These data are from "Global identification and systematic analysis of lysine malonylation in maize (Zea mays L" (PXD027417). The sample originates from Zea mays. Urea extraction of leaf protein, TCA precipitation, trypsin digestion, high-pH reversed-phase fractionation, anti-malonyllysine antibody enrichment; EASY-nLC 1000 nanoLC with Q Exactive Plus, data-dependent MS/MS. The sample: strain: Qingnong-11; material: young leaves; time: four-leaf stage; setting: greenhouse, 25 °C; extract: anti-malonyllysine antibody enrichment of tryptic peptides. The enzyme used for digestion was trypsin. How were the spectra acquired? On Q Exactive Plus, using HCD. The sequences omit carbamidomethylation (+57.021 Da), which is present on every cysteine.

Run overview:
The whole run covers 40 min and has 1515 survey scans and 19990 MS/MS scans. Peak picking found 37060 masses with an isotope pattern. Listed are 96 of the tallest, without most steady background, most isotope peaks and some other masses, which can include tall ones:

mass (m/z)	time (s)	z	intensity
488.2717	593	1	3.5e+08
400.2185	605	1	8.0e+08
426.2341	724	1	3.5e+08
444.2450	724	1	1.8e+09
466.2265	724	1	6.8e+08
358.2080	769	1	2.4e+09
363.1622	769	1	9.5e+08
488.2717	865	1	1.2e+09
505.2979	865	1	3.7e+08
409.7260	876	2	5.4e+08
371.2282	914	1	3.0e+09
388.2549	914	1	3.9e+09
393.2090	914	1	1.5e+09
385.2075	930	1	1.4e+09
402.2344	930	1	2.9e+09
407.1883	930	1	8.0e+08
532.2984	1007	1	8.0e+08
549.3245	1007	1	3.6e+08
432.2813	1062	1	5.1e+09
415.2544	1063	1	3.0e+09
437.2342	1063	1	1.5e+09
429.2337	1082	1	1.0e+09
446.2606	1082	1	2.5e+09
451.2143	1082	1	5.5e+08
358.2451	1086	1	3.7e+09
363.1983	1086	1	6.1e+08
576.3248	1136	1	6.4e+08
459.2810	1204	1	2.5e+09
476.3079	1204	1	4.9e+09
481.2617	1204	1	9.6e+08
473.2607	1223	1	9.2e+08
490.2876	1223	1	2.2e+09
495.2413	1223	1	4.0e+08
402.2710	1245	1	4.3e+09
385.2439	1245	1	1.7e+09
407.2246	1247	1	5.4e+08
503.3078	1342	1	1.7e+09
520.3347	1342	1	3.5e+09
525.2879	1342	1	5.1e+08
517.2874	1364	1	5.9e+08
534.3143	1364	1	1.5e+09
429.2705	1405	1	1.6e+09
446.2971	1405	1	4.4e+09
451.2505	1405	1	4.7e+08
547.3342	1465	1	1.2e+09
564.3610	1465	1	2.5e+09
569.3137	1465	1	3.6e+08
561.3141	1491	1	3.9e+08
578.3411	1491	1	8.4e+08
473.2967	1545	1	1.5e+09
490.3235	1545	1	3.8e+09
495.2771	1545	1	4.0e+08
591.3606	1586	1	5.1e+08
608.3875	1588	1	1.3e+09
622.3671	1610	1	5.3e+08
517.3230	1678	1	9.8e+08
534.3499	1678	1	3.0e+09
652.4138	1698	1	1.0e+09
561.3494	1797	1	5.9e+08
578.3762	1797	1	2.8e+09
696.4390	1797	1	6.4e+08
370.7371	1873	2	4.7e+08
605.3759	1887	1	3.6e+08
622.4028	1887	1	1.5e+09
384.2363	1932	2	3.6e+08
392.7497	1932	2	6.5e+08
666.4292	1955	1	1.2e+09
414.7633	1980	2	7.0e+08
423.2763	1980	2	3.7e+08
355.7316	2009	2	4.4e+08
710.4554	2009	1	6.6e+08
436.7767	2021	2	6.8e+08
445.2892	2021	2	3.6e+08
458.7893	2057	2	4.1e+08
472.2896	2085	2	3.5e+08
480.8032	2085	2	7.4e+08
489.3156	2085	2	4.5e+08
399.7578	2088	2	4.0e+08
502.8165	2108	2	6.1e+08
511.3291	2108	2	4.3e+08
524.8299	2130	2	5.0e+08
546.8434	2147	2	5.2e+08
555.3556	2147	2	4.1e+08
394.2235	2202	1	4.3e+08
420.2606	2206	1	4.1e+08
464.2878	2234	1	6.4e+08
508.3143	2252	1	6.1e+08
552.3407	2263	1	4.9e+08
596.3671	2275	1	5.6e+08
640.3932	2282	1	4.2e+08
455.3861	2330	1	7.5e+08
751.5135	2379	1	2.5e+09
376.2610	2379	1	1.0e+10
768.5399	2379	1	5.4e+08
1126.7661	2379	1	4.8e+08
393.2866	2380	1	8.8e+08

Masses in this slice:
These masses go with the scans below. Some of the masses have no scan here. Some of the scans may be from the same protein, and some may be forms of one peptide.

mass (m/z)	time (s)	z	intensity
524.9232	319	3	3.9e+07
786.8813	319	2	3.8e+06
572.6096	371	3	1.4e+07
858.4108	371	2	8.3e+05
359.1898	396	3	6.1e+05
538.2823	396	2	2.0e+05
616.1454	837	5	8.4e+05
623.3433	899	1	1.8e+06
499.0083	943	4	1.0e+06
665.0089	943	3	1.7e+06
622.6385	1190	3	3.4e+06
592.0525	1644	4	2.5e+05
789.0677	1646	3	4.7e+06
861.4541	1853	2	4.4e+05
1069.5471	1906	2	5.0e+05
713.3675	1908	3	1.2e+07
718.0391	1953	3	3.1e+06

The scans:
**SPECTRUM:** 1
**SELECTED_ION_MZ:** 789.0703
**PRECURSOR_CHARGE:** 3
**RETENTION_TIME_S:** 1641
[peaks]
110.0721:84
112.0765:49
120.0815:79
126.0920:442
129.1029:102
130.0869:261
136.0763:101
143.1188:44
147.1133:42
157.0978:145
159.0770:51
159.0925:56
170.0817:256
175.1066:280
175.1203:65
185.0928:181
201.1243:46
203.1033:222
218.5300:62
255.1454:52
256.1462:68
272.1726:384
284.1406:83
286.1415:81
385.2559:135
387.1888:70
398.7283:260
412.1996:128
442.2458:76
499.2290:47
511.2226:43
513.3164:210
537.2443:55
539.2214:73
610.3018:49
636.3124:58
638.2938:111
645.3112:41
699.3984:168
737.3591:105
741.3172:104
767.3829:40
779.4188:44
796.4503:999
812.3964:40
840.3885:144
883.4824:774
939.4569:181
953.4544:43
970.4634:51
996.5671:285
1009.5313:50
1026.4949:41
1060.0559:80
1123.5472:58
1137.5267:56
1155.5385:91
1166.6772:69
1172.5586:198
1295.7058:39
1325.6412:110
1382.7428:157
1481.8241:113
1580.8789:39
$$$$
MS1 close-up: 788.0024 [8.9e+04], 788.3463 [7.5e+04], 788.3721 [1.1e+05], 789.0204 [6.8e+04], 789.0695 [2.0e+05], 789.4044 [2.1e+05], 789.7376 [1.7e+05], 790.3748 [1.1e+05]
Peptide: TTTGGEGHVVSEK[+86.0004]LSPWQIPR (0.99)
Protein: 4-hydroxy-7-methoxy-3-oxo-3,4-dihydro-2H-1,4-benzoxazin-2-yl glucosidebeta-D-glucosidase (Zm00014a_024127, A0A3L6FCR6)
Ions assigned: {"imm(H)": 110.07, "TG internal": 159.08, "imm(W)": 159.09, "a2": 175.11, "y1": 175.12, "b2-H2O": 185.09, "LS internal": 201.12, "b2": 203.10, "y2-NH3": 255.15, "PW-CO internal": 256.15, "y2": 272.17, "PW internal": 284.14, "b3-H2O": 286.14, "y3": 385.26, "y6^2": 398.73, "PWQ internal": 412.20, "y7^2": 442.25, "SPWQ internal": 499.23, "y4": 513.32, "y5": 699.40, "b8": 741.32, "y6-NH3": 779.42, "y6": 796.45, "a9": 812.40, "b9": 840.39, "y7": 883.48, "b10": 939.46, "y8": 996.57, "b11": 1026.49, "b12-H2O": 1137.53, "b12": 1155.54}

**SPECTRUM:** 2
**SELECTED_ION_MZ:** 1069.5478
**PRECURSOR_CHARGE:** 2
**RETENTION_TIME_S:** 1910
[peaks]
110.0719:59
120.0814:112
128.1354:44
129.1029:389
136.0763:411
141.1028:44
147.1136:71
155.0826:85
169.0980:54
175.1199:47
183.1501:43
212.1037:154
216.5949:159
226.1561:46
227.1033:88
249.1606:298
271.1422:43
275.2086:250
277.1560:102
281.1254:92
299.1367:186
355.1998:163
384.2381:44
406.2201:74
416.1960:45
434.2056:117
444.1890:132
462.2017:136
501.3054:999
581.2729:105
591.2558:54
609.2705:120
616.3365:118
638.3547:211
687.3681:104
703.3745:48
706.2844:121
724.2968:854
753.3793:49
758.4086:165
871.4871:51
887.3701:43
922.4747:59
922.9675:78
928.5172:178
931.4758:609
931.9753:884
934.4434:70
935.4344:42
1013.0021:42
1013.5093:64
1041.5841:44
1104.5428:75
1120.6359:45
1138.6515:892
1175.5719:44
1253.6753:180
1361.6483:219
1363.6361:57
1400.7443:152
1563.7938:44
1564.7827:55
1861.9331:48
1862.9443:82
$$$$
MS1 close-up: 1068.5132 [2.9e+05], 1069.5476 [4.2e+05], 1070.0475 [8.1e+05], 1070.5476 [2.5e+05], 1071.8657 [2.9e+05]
Peptide: LYPGGSYFDPLGLAADPEKK (0.99)
Protein: Chlorophyll a-b binding protein, chloroplastic (LHCB4.1_1, A0A3L6DZI4)
Ions assigned: {"imm(F)": 120.08, "y1-H2O": 129.10, "imm(Y)": 136.08, "y1": 147.11, "PG internal": 155.08, "PGG internal": 212.10, "PE internal": 227.10, "a2": 249.16, "y2": 275.21, "b2": 277.16, "PGGS internal": 299.14, "PEK internal": 355.20, "PGGSY internal": 462.20, "y4": 501.31, "PGGSYF internal": 609.27, "y5": 616.34, "y6": 687.37, "y7": 758.41, "y8": 871.49, "y18-H2O^2": 922.47, "y18-NH3^2": 922.97, "y9": 928.52, "y18^2": 931.48, "y18^2 M+1": 931.98, "y19^2": 1013.00, "y19^2 M+1": 1013.51, "y10": 1041.58, "y11-H2O": 1120.64, "y11": 1138.65, "y12": 1253.68, "y13": 1400.74, "y14": 1563.79, "y14 M+1": 1564.78, "y18": 1861.93, "y18 M+1": 1862.94}

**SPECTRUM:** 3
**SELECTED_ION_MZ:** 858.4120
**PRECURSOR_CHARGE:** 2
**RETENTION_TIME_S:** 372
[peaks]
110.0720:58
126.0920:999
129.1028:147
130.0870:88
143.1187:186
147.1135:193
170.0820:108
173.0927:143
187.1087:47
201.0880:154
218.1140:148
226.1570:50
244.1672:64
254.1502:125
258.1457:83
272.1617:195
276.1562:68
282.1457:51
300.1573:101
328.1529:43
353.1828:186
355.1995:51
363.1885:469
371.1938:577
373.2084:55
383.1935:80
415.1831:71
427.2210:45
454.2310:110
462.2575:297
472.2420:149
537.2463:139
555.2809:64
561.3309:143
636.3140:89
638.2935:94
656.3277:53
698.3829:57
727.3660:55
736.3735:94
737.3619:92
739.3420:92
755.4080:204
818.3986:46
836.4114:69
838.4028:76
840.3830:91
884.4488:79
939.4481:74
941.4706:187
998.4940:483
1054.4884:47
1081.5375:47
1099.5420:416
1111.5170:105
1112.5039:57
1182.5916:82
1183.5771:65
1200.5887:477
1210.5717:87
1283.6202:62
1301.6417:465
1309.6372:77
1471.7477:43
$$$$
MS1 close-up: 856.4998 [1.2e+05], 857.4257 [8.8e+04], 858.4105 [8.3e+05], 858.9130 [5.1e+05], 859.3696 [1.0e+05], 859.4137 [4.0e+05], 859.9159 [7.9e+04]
Peptide: AEK[+86.0004]TTTGGEGHVVSEK (0.99)
Protein: 4-hydroxy-7-methoxy-3-oxo-3,4-dihydro-2H-1,4-benzoxazin-2-yl glucosidebeta-D-glucosidase (Zm00014a_024127, A0A3L6FCR6)
Ions assigned: {"imm(H)": 110.07, "y1-H2O": 129.10, "y1-NH3": 130.09, "y1": 147.11, "a2": 173.09, "VS internal": 187.11, "b2": 201.09, "y2-H2O": 258.15, "y2": 276.16, "y3": 363.19, "b3": 415.18, "y4": 462.26, "y5": 561.33, "y6": 698.38, "y7": 755.41, "y8": 884.45, "y9": 941.47, "y10": 998.49, "y11-H2O": 1081.54, "y11": 1099.54, "y12": 1200.59, "y13-H2O": 1283.62, "y13": 1301.64}

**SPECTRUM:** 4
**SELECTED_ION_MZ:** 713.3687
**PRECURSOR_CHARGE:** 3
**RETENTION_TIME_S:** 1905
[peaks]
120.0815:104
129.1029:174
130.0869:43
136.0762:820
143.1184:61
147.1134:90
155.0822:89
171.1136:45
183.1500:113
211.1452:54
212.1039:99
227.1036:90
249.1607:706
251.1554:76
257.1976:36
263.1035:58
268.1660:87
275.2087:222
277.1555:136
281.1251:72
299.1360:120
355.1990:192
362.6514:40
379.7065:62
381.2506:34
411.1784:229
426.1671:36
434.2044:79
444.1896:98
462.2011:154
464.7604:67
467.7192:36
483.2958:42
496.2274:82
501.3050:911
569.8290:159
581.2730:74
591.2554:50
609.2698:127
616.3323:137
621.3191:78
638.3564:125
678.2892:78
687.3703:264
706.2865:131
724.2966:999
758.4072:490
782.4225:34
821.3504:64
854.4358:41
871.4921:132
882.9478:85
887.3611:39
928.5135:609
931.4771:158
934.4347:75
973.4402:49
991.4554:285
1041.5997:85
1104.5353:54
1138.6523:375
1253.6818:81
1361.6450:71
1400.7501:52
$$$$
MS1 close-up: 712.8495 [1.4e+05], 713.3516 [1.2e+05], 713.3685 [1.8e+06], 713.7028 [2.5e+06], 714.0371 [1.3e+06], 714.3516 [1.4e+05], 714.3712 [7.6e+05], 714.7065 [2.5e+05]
Same neutral mass as scan 2, at another charge and at about the same time. Shared peaks include that scan's y7, y8, y9, y10, y11, y12, y13 and y18^2.
Peptide: LYPGGSYFDPLGLAADPEKK (0.99)
Protein: Chlorophyll a-b binding protein, chloroplastic (LHCB4.1_1, A0A3L6DZI4)
Ions assigned: {"imm(F)": 120.08, "y1-H2O": 129.10, "y1-NH3": 130.09, "imm(Y)": 136.08, "LG-CO internal": 143.12, "y1": 147.11, "PG internal": 155.08, "LG internal": 171.11, "PL-CO internal": 183.15, "PL internal": 211.15, "PGG internal": 212.10, "PE internal": 227.10, "a2": 249.16, "y4^2": 251.16, "y2-H2O": 257.20, "FD internal": 263.10, "PLG internal": 268.17, "y2": 275.21, "b2": 277.16, "PGGS internal": 299.14, "PEK internal": 355.20, "y7^2": 379.71, "PLGL internal": 381.25, "YFD internal": 426.17, "PGGSY internal": 462.20, "y9^2": 464.76, "y4-H2O": 483.30, "y4": 501.31, "y11^2": 569.83, "PGGSYF internal": 609.27, "y5": 616.33, "y18^3": 621.32, "y6": 687.37, "y7": 758.41, "y16^2": 854.44, "y8": 871.49, "y17^2": 882.95, "y9": 928.51, "y18^2": 931.48, "y10": 1041.60, "y11": 1138.65, "y12": 1253.68, "y13": 1400.75}

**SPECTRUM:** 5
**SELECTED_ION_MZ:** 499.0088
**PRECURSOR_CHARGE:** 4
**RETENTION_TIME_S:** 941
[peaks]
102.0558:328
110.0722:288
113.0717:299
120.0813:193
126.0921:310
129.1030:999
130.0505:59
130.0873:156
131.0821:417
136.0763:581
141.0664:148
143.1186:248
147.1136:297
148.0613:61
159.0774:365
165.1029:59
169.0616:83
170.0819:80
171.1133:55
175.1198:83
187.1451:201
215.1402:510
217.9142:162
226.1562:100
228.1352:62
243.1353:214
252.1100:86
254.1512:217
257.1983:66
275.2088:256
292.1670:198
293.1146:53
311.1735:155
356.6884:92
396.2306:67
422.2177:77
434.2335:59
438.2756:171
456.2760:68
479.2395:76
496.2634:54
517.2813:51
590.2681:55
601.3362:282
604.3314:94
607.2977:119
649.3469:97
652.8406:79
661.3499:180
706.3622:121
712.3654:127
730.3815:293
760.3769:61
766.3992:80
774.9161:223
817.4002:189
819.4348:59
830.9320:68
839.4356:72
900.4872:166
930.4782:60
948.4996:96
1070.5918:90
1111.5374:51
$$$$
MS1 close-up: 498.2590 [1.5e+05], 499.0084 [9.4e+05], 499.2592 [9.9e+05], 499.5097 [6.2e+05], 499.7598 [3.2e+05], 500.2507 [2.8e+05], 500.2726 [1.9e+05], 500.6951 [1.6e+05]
Peptide: GTLEGGINHK[+86.0004]GIEYYKK (0.99)
Protein: 4-hydroxy-7-methoxy-3-oxo-3,4-dihydro-2H-1,4-benzoxazin-2-yl glucosidebeta-D-glucosidase (Zm00014a_024127, A0A3L6FCR6)
Ions assigned: {"imm(E)": 102.06, "imm(H)": 110.07, "y1-H2O": 129.10, "y1-NH3": 130.09, "a2": 131.08, "imm(Y)": 136.08, "b2-H2O": 141.07, "y1": 147.11, "b2": 159.08, "GGI internal": 228.14, "b3-H2O": 254.15, "y2-H2O": 257.20, "y2": 275.21, "y5-H2O^2": 356.69, "GINH internal": 422.22, "y3": 438.28, "y4": 601.34, "y5-H2O": 712.37, "y5": 730.38, "y7": 900.49}

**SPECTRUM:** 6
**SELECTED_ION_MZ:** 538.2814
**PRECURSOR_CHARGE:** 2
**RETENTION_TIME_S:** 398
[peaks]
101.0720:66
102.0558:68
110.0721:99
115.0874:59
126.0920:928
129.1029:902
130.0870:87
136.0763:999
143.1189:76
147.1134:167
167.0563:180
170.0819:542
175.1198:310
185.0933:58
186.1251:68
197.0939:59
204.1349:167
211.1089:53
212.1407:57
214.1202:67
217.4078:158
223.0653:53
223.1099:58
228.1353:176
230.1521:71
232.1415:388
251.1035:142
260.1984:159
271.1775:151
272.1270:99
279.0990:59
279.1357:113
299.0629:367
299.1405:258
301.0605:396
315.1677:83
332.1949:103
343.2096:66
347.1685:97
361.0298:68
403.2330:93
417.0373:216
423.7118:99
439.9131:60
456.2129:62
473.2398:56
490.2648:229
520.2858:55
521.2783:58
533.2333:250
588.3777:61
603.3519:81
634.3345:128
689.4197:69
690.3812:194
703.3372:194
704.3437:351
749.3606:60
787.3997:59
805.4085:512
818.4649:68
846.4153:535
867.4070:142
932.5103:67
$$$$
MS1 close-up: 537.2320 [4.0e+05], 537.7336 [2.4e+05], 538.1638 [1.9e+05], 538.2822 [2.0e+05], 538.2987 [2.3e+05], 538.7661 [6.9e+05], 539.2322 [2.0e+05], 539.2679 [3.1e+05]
Peptide: TKPDNFTPR (0.90)
Protein: Pentatricopeptide repeat-containing protein (PCMP-E101, A0A3L6EHX1)
Ions assigned: {"y1": 175.12, "b2-H2O": 212.14, "b2": 230.15, "y7^2": 423.71, "y4": 520.29, "y5": 634.33, "b6": 703.34, "y6": 749.36, "y7": 846.42}

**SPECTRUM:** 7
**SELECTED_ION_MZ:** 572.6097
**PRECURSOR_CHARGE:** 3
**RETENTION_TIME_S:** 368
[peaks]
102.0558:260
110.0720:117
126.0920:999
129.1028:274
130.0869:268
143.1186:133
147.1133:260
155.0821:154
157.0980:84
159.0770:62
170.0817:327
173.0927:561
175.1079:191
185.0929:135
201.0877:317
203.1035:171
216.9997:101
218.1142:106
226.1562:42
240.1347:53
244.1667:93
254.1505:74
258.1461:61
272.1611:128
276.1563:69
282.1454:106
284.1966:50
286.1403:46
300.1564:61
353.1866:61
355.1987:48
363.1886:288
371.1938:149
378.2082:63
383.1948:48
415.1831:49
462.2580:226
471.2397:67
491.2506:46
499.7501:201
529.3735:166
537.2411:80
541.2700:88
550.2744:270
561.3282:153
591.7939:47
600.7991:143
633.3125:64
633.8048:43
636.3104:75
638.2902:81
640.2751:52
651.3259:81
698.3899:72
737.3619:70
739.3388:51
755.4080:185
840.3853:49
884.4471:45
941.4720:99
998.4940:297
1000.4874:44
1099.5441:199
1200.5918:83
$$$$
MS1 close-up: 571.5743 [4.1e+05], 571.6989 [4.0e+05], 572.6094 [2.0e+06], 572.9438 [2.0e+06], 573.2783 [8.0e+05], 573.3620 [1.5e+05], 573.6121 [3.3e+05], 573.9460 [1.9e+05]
Same neutral mass as scan 3, in a different charge state and at about the same time. Shared peaks include scan 3's y5, y6, y7, y8, y9, y10, y11 and y12.
Peptide: AEK[+86.0004]TTTGGEGHVVSEK (0.99)
Protein: 4-hydroxy-7-methoxy-3-oxo-3,4-dihydro-2H-1,4-benzoxazin-2-yl glucosidebeta-D-glucosidase (Zm00014a_024127, A0A3L6FCR6)
Ions assigned: {"imm(E)": 102.06, "imm(H)": 110.07, "y1-H2O": 129.10, "y1-NH3": 130.09, "y1": 147.11, "TG internal": 159.08, "a2": 173.09, "TT-CO internal": 175.11, "TT-H2O internal": 185.09, "b2": 201.09, "TT internal": 203.10, "y2-H2O": 258.15, "y5-H2O^2": 272.16, "y2": 276.16, "y3": 363.19, "y7^2": 378.21, "b3": 415.18, "y4": 462.26, "y9^2": 471.24, "y10^2": 499.75, "y11-H2O^2": 541.27, "y11^2": 550.27, "y5": 561.33, "y12-H2O^2": 591.79, "y12^2": 600.80, "y13^2": 651.33, "y6": 698.39, "y7": 755.41, "y8": 884.45, "y9": 941.47, "y10": 998.49, "y11": 1099.54, "y12": 1200.59}

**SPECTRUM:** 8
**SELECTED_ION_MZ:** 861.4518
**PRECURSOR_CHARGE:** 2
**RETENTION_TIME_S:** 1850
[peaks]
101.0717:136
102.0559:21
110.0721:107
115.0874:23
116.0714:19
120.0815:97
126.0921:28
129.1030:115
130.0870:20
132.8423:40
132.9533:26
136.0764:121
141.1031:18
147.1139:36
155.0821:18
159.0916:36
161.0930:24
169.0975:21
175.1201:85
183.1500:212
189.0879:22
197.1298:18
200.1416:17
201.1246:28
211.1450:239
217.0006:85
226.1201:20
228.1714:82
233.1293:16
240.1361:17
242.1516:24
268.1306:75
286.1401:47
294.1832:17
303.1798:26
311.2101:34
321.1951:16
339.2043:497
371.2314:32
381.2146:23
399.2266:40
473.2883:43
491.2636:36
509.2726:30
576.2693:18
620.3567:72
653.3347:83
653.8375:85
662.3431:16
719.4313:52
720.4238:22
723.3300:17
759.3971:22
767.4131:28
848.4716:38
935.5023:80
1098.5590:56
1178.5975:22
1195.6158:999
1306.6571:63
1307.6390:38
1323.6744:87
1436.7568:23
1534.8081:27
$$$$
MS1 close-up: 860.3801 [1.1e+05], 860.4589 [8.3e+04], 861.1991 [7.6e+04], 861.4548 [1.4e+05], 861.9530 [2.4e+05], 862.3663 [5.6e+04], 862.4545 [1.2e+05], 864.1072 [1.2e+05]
Peptide: STPLQPYSEVFGLQR (0.99)
Protein: Chlorophyll a-b binding protein, chloroplastic (LHCB4.1_1, A0A3L6DZI4)
Ions assigned: {"imm(Q)": 101.07, "imm(E)": 102.06, "imm(F)": 120.08, "imm(Y)": 136.08, "a2": 161.09, "y1": 175.12, "PL-CO internal": 183.15, "b2": 189.09, "PL internal": 211.15, "QP internal": 226.12, "LQ internal": 242.15, "b3-H2O": 268.13, "b3": 286.14, "y2": 303.18, "PLQ internal": 339.20, "a4": 371.23, "b4-H2O": 381.21, "b4": 399.23, "y4": 473.29, "b5-H2O": 509.27, "PYSEV internal": 576.27, "y5": 620.36, "y11-H2O^2": 653.33, "y11-NH3^2": 653.84, "y11^2": 662.34, "y6": 719.43, "y6 M+1": 720.42, "PYSEVF internal": 723.33, "y13^2": 767.41, "y7": 848.47, "y8": 935.50, "y9": 1098.56, "y10-NH3": 1178.60, "y10": 1195.62, "b12": 1306.66, "b12 M+1": 1307.64, "y11": 1323.67, "y12": 1436.76}

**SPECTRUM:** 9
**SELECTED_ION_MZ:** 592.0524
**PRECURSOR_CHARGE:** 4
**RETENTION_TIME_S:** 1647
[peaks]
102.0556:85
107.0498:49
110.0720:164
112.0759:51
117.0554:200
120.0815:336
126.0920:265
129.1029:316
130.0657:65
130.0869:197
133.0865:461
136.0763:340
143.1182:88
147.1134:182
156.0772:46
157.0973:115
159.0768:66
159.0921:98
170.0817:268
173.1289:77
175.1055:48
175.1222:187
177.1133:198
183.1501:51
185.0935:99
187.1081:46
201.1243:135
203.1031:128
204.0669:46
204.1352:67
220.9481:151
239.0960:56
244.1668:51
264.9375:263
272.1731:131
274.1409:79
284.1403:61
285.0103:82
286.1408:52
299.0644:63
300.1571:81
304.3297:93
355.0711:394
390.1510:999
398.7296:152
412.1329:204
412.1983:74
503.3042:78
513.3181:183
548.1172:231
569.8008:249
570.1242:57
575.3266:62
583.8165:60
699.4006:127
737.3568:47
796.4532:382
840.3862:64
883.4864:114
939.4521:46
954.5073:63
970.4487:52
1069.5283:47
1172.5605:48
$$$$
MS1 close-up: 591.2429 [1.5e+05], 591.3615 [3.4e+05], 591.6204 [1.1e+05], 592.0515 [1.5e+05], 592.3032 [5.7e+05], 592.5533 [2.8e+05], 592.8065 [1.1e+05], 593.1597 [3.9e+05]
The same neutral mass as scan 1, at another charge and at about the same time. Shared peaks include scan 1's b10, y1, y2, y4, y5, y6, y6^2 and y7.
Peptide: TTTGGEGHVVSEK[+86.0004]LSPWQIPR (0.90)
Protein: 4-hydroxy-7-methoxy-3-oxo-3,4-dihydro-2H-1,4-benzoxazin-2-yl glucosidebeta-D-glucosidase (Zm00014a_024127, A0A3L6FCR6)
Ions assigned: {"imm(E)": 102.06, "imm(H)": 110.07, "imm(W)": 159.09, "a2": 175.11, "y1": 175.12, "b2-H2O": 185.09, "b2": 203.10, "y2": 272.17, "b3-H2O": 286.14, "y6^2": 398.73, "PWQ internal": 412.20, "y4": 513.32, "y5": 699.40, "y6": 796.45, "b9": 840.39, "y7": 883.49, "b10": 939.45}

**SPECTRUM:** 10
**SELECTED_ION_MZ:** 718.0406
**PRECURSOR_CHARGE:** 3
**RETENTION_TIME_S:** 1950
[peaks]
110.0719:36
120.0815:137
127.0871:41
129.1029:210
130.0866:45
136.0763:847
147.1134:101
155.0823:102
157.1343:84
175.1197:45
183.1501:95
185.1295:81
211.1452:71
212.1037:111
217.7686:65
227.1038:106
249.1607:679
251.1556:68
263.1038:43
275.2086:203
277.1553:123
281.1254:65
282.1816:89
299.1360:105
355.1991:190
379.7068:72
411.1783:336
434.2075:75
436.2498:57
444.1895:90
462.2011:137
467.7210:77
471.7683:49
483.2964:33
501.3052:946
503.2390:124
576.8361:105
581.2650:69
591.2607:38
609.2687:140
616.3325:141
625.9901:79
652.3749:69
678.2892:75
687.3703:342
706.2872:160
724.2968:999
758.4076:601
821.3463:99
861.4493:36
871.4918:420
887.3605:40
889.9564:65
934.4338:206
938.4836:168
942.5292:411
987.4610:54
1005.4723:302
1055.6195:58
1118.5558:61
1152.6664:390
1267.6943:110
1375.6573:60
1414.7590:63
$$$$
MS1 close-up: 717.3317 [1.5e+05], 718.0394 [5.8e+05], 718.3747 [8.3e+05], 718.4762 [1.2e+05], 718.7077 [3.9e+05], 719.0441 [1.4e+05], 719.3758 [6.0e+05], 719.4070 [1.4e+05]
Peptide: LYPGGSYFDPLALAADPEKK (0.99)
Protein: a variant or close relative of Chlorophyll a-b binding protein, chloroplastic (LHCB4.1_1, A0A3L6DZI4)
Ions assigned: {"imm(F)": 120.08, "PG-CO internal": 127.09, "y1-H2O": 129.10, "y1-NH3": 130.09, "imm(Y)": 136.08, "y1": 147.11, "PG internal": 155.08, "LA-CO internal": 157.13, "PL-CO internal": 183.15, "LA internal": 185.13, "PL internal": 211.15, "PGG internal": 212.10, "PE internal": 227.10, "a2": 249.16, "y4^2": 251.16, "FD internal": 263.10, "y2": 275.21, "b2": 277.16, "PLA internal": 282.18, "PGGS internal": 299.14, "PEK internal": 355.20, "y7^2": 379.71, "y8^2": 436.25, "PGGSY internal": 462.20, "y9^2": 471.77, "y4-H2O": 483.30, "y4": 501.31, "y11^2": 576.84, "PGGSYF internal": 609.27, "y5": 616.33, "y18^3": 625.99, "y6": 687.37, "y7": 758.41, "y16^2": 861.45, "y8": 871.49, "y17^2": 889.96, "y18^2": 938.48, "y9": 942.53, "y10": 1055.62, "y11": 1152.67, "y12": 1267.69, "y13": 1414.76}

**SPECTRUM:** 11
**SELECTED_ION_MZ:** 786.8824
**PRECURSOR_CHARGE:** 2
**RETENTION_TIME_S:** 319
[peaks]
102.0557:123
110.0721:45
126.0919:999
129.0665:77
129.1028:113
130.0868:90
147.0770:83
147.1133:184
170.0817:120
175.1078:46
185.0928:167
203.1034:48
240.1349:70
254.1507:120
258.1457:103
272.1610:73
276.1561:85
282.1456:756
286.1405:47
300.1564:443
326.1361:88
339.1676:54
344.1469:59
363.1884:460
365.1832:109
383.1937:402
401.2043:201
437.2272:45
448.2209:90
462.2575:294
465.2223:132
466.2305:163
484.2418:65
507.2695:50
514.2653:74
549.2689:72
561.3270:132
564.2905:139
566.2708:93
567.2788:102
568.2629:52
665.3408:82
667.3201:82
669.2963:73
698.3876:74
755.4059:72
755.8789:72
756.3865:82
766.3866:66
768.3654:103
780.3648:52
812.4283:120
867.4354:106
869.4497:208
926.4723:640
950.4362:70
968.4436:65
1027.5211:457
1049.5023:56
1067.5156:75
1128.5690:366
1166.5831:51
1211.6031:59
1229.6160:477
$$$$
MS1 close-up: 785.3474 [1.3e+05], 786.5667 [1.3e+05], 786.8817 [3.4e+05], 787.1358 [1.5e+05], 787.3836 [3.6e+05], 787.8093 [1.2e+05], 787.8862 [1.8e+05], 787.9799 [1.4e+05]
Peptide: EK[+86.0004]TTTGGGGHVVSEK (0.90)
Protein: a variant or close relative of 4-hydroxy-7-methoxy-3-oxo-3,4-dihydro-2H-1,4-benzoxazin-2-yl glucosidebeta-D-glucosidase (Zm00014a_024127, A0A3L6FCR6)
Ions assigned: {"a1": 102.06, "imm(H)": 110.07, "y1-H2O": 129.10, "y1-NH3": 130.09, "y1": 147.11, "TT-CO internal": 175.11, "TT-H2O internal": 185.09, "TT internal": 203.10, "y2-H2O": 258.15, "y2": 276.16, "b2-H2O": 326.14, "b2": 344.15, "y3": 363.19, "y4": 462.26, "y11^2": 514.27, "y5": 561.33, "y6": 698.39, "y7": 755.41, "y8": 812.43, "y9": 869.45, "y10": 926.47, "y11": 1027.52, "y12": 1128.57, "y13-H2O": 1211.60, "y13": 1229.62}

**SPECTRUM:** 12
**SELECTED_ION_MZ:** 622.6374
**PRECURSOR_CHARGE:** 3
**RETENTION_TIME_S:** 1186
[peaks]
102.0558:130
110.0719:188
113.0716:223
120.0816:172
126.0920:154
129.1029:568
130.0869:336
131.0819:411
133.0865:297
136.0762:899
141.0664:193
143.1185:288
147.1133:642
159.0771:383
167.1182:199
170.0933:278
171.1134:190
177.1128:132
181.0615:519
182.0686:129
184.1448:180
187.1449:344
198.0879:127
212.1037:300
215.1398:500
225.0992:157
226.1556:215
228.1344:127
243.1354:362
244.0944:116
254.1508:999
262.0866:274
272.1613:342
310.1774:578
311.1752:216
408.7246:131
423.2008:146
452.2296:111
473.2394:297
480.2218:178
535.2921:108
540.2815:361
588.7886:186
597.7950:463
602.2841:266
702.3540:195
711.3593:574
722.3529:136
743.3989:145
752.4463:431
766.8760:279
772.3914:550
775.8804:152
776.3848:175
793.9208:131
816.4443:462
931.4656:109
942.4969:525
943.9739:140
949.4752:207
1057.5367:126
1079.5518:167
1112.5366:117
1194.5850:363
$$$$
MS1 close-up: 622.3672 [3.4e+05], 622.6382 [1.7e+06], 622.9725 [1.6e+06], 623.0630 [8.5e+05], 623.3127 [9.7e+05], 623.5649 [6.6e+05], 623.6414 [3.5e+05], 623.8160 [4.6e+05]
Peptide: GTLEGGIN[+0.9840]HK[+86.0004]GIEYYK (0.35); alternatively anything else (0.65)
Protein: 4-hydroxy-7-methoxy-3-oxo-3,4-dihydro-2H-1,4-benzoxazin-2-yl glucosidebeta-D-glucosidase (Zm00014a_024127, A0A3L6FCR6), if the peptide is right
Ions assigned: {"imm(E)": 102.06, "imm(H)": 110.07, "y1-H2O": 129.10, "y1-NH3": 130.09, "a2": 131.08, "imm(Y)": 136.08, "b2-H2O": 141.07, "y1": 147.11, "b2": 159.08, "GGI internal": 228.13, "EGG internal": 244.09, "b3-H2O": 254.15, "b3": 272.16, "y2": 310.18, "y2 M+1": 311.18, "GIN[+0.9840]H internal": 423.20, "y3": 473.24, "y4": 602.28, "y6": 772.39}

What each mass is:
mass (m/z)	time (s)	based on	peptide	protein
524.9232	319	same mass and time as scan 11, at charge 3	EK[+86.0004]TTTGGGGHVVSEK	a variant or close relative of 4-hydroxy-7-methoxy-3-oxo-3,4-dihydro-2H-1,4-benzoxazin-2-yl glucosidebeta-D-glucosidase (A0A3L6FCR6)
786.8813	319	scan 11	EK[+86.0004]TTTGGGGHVVSEK	a variant or close relative of 4-hydroxy-7-methoxy-3-oxo-3,4-dihydro-2H-1,4-benzoxazin-2-yl glucosidebeta-D-glucosidase (A0A3L6FCR6)
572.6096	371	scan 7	AEK[+86.0004]TTTGGEGHVVSEK	4-hydroxy-7-methoxy-3-oxo-3,4-dihydro-2H-1,4-benzoxazin-2-yl glucosidebeta-D-glucosidase (A0A3L6FCR6)
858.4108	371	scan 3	AEK[+86.0004]TTTGGEGHVVSEK	4-hydroxy-7-methoxy-3-oxo-3,4-dihydro-2H-1,4-benzoxazin-2-yl glucosidebeta-D-glucosidase (A0A3L6FCR6)
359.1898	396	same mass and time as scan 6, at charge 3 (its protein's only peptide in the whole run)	TKPDNFTPR	PCMP-E101 (rests on one peptide)
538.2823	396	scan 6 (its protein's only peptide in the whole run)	TKPDNFTPR	PCMP-E101 (rests on one peptide)
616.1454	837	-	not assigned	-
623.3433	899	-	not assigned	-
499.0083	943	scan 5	GTLEGGINHK[+86.0004]GIEYYKK	4-hydroxy-7-methoxy-3-oxo-3,4-dihydro-2H-1,4-benzoxazin-2-yl glucosidebeta-D-glucosidase (A0A3L6FCR6)
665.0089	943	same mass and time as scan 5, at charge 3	GTLEGGINHK[+86.0004]GIEYYKK	4-hydroxy-7-methoxy-3-oxo-3,4-dihydro-2H-1,4-benzoxazin-2-yl glucosidebeta-D-glucosidase (A0A3L6FCR6)
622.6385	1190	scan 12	GTLEGGIN[+0.9840]HK[+86.0004]GIEYYK (only a guess)	4-hydroxy-7-methoxy-3-oxo-3,4-dihydro-2H-1,4-benzoxazin-2-yl glucosidebeta-D-glucosidase (A0A3L6FCR6), if the peptide is right
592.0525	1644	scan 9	TTTGGEGHVVSEK[+86.0004]LSPWQIPR	4-hydroxy-7-methoxy-3-oxo-3,4-dihydro-2H-1,4-benzoxazin-2-yl glucosidebeta-D-glucosidase (A0A3L6FCR6)
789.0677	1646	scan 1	TTTGGEGHVVSEK[+86.0004]LSPWQIPR	4-hydroxy-7-methoxy-3-oxo-3,4-dihydro-2H-1,4-benzoxazin-2-yl glucosidebeta-D-glucosidase (A0A3L6FCR6)
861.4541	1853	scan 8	STPLQPYSEVFGLQR	Chlorophyll a-b binding protein, chloroplastic (A0A3L6DZI4)
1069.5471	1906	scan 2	LYPGGSYFDPLGLAADPEKK	Chlorophyll a-b binding protein, chloroplastic (A0A3L6DZI4)
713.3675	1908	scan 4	LYPGGSYFDPLGLAADPEKK	Chlorophyll a-b binding protein, chloroplastic (A0A3L6DZI4)
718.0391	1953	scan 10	LYPGGSYFDPLALAADPEKK	a variant or close relative of Chlorophyll a-b binding protein, chloroplastic (A0A3L6DZI4)

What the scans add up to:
- Scans 1, 3, 5, 7, 9 and 11: 4 peptides of 4-hydroxy-7-methoxy-3-oxo-3,4-dihydro-2H-1,4-benzoxazin-2-yl glucosidebeta-D-glucosidase (Zm00014a_024127, A0A3L6FCR6) or of its close relatives. Scan 12 may belong here too.
- Scans 2, 4, 8 and 10: 3 peptides of Chlorophyll a-b binding protein, chloroplastic (LHCB4.1_1, A0A3L6DZI4) or of its close relatives.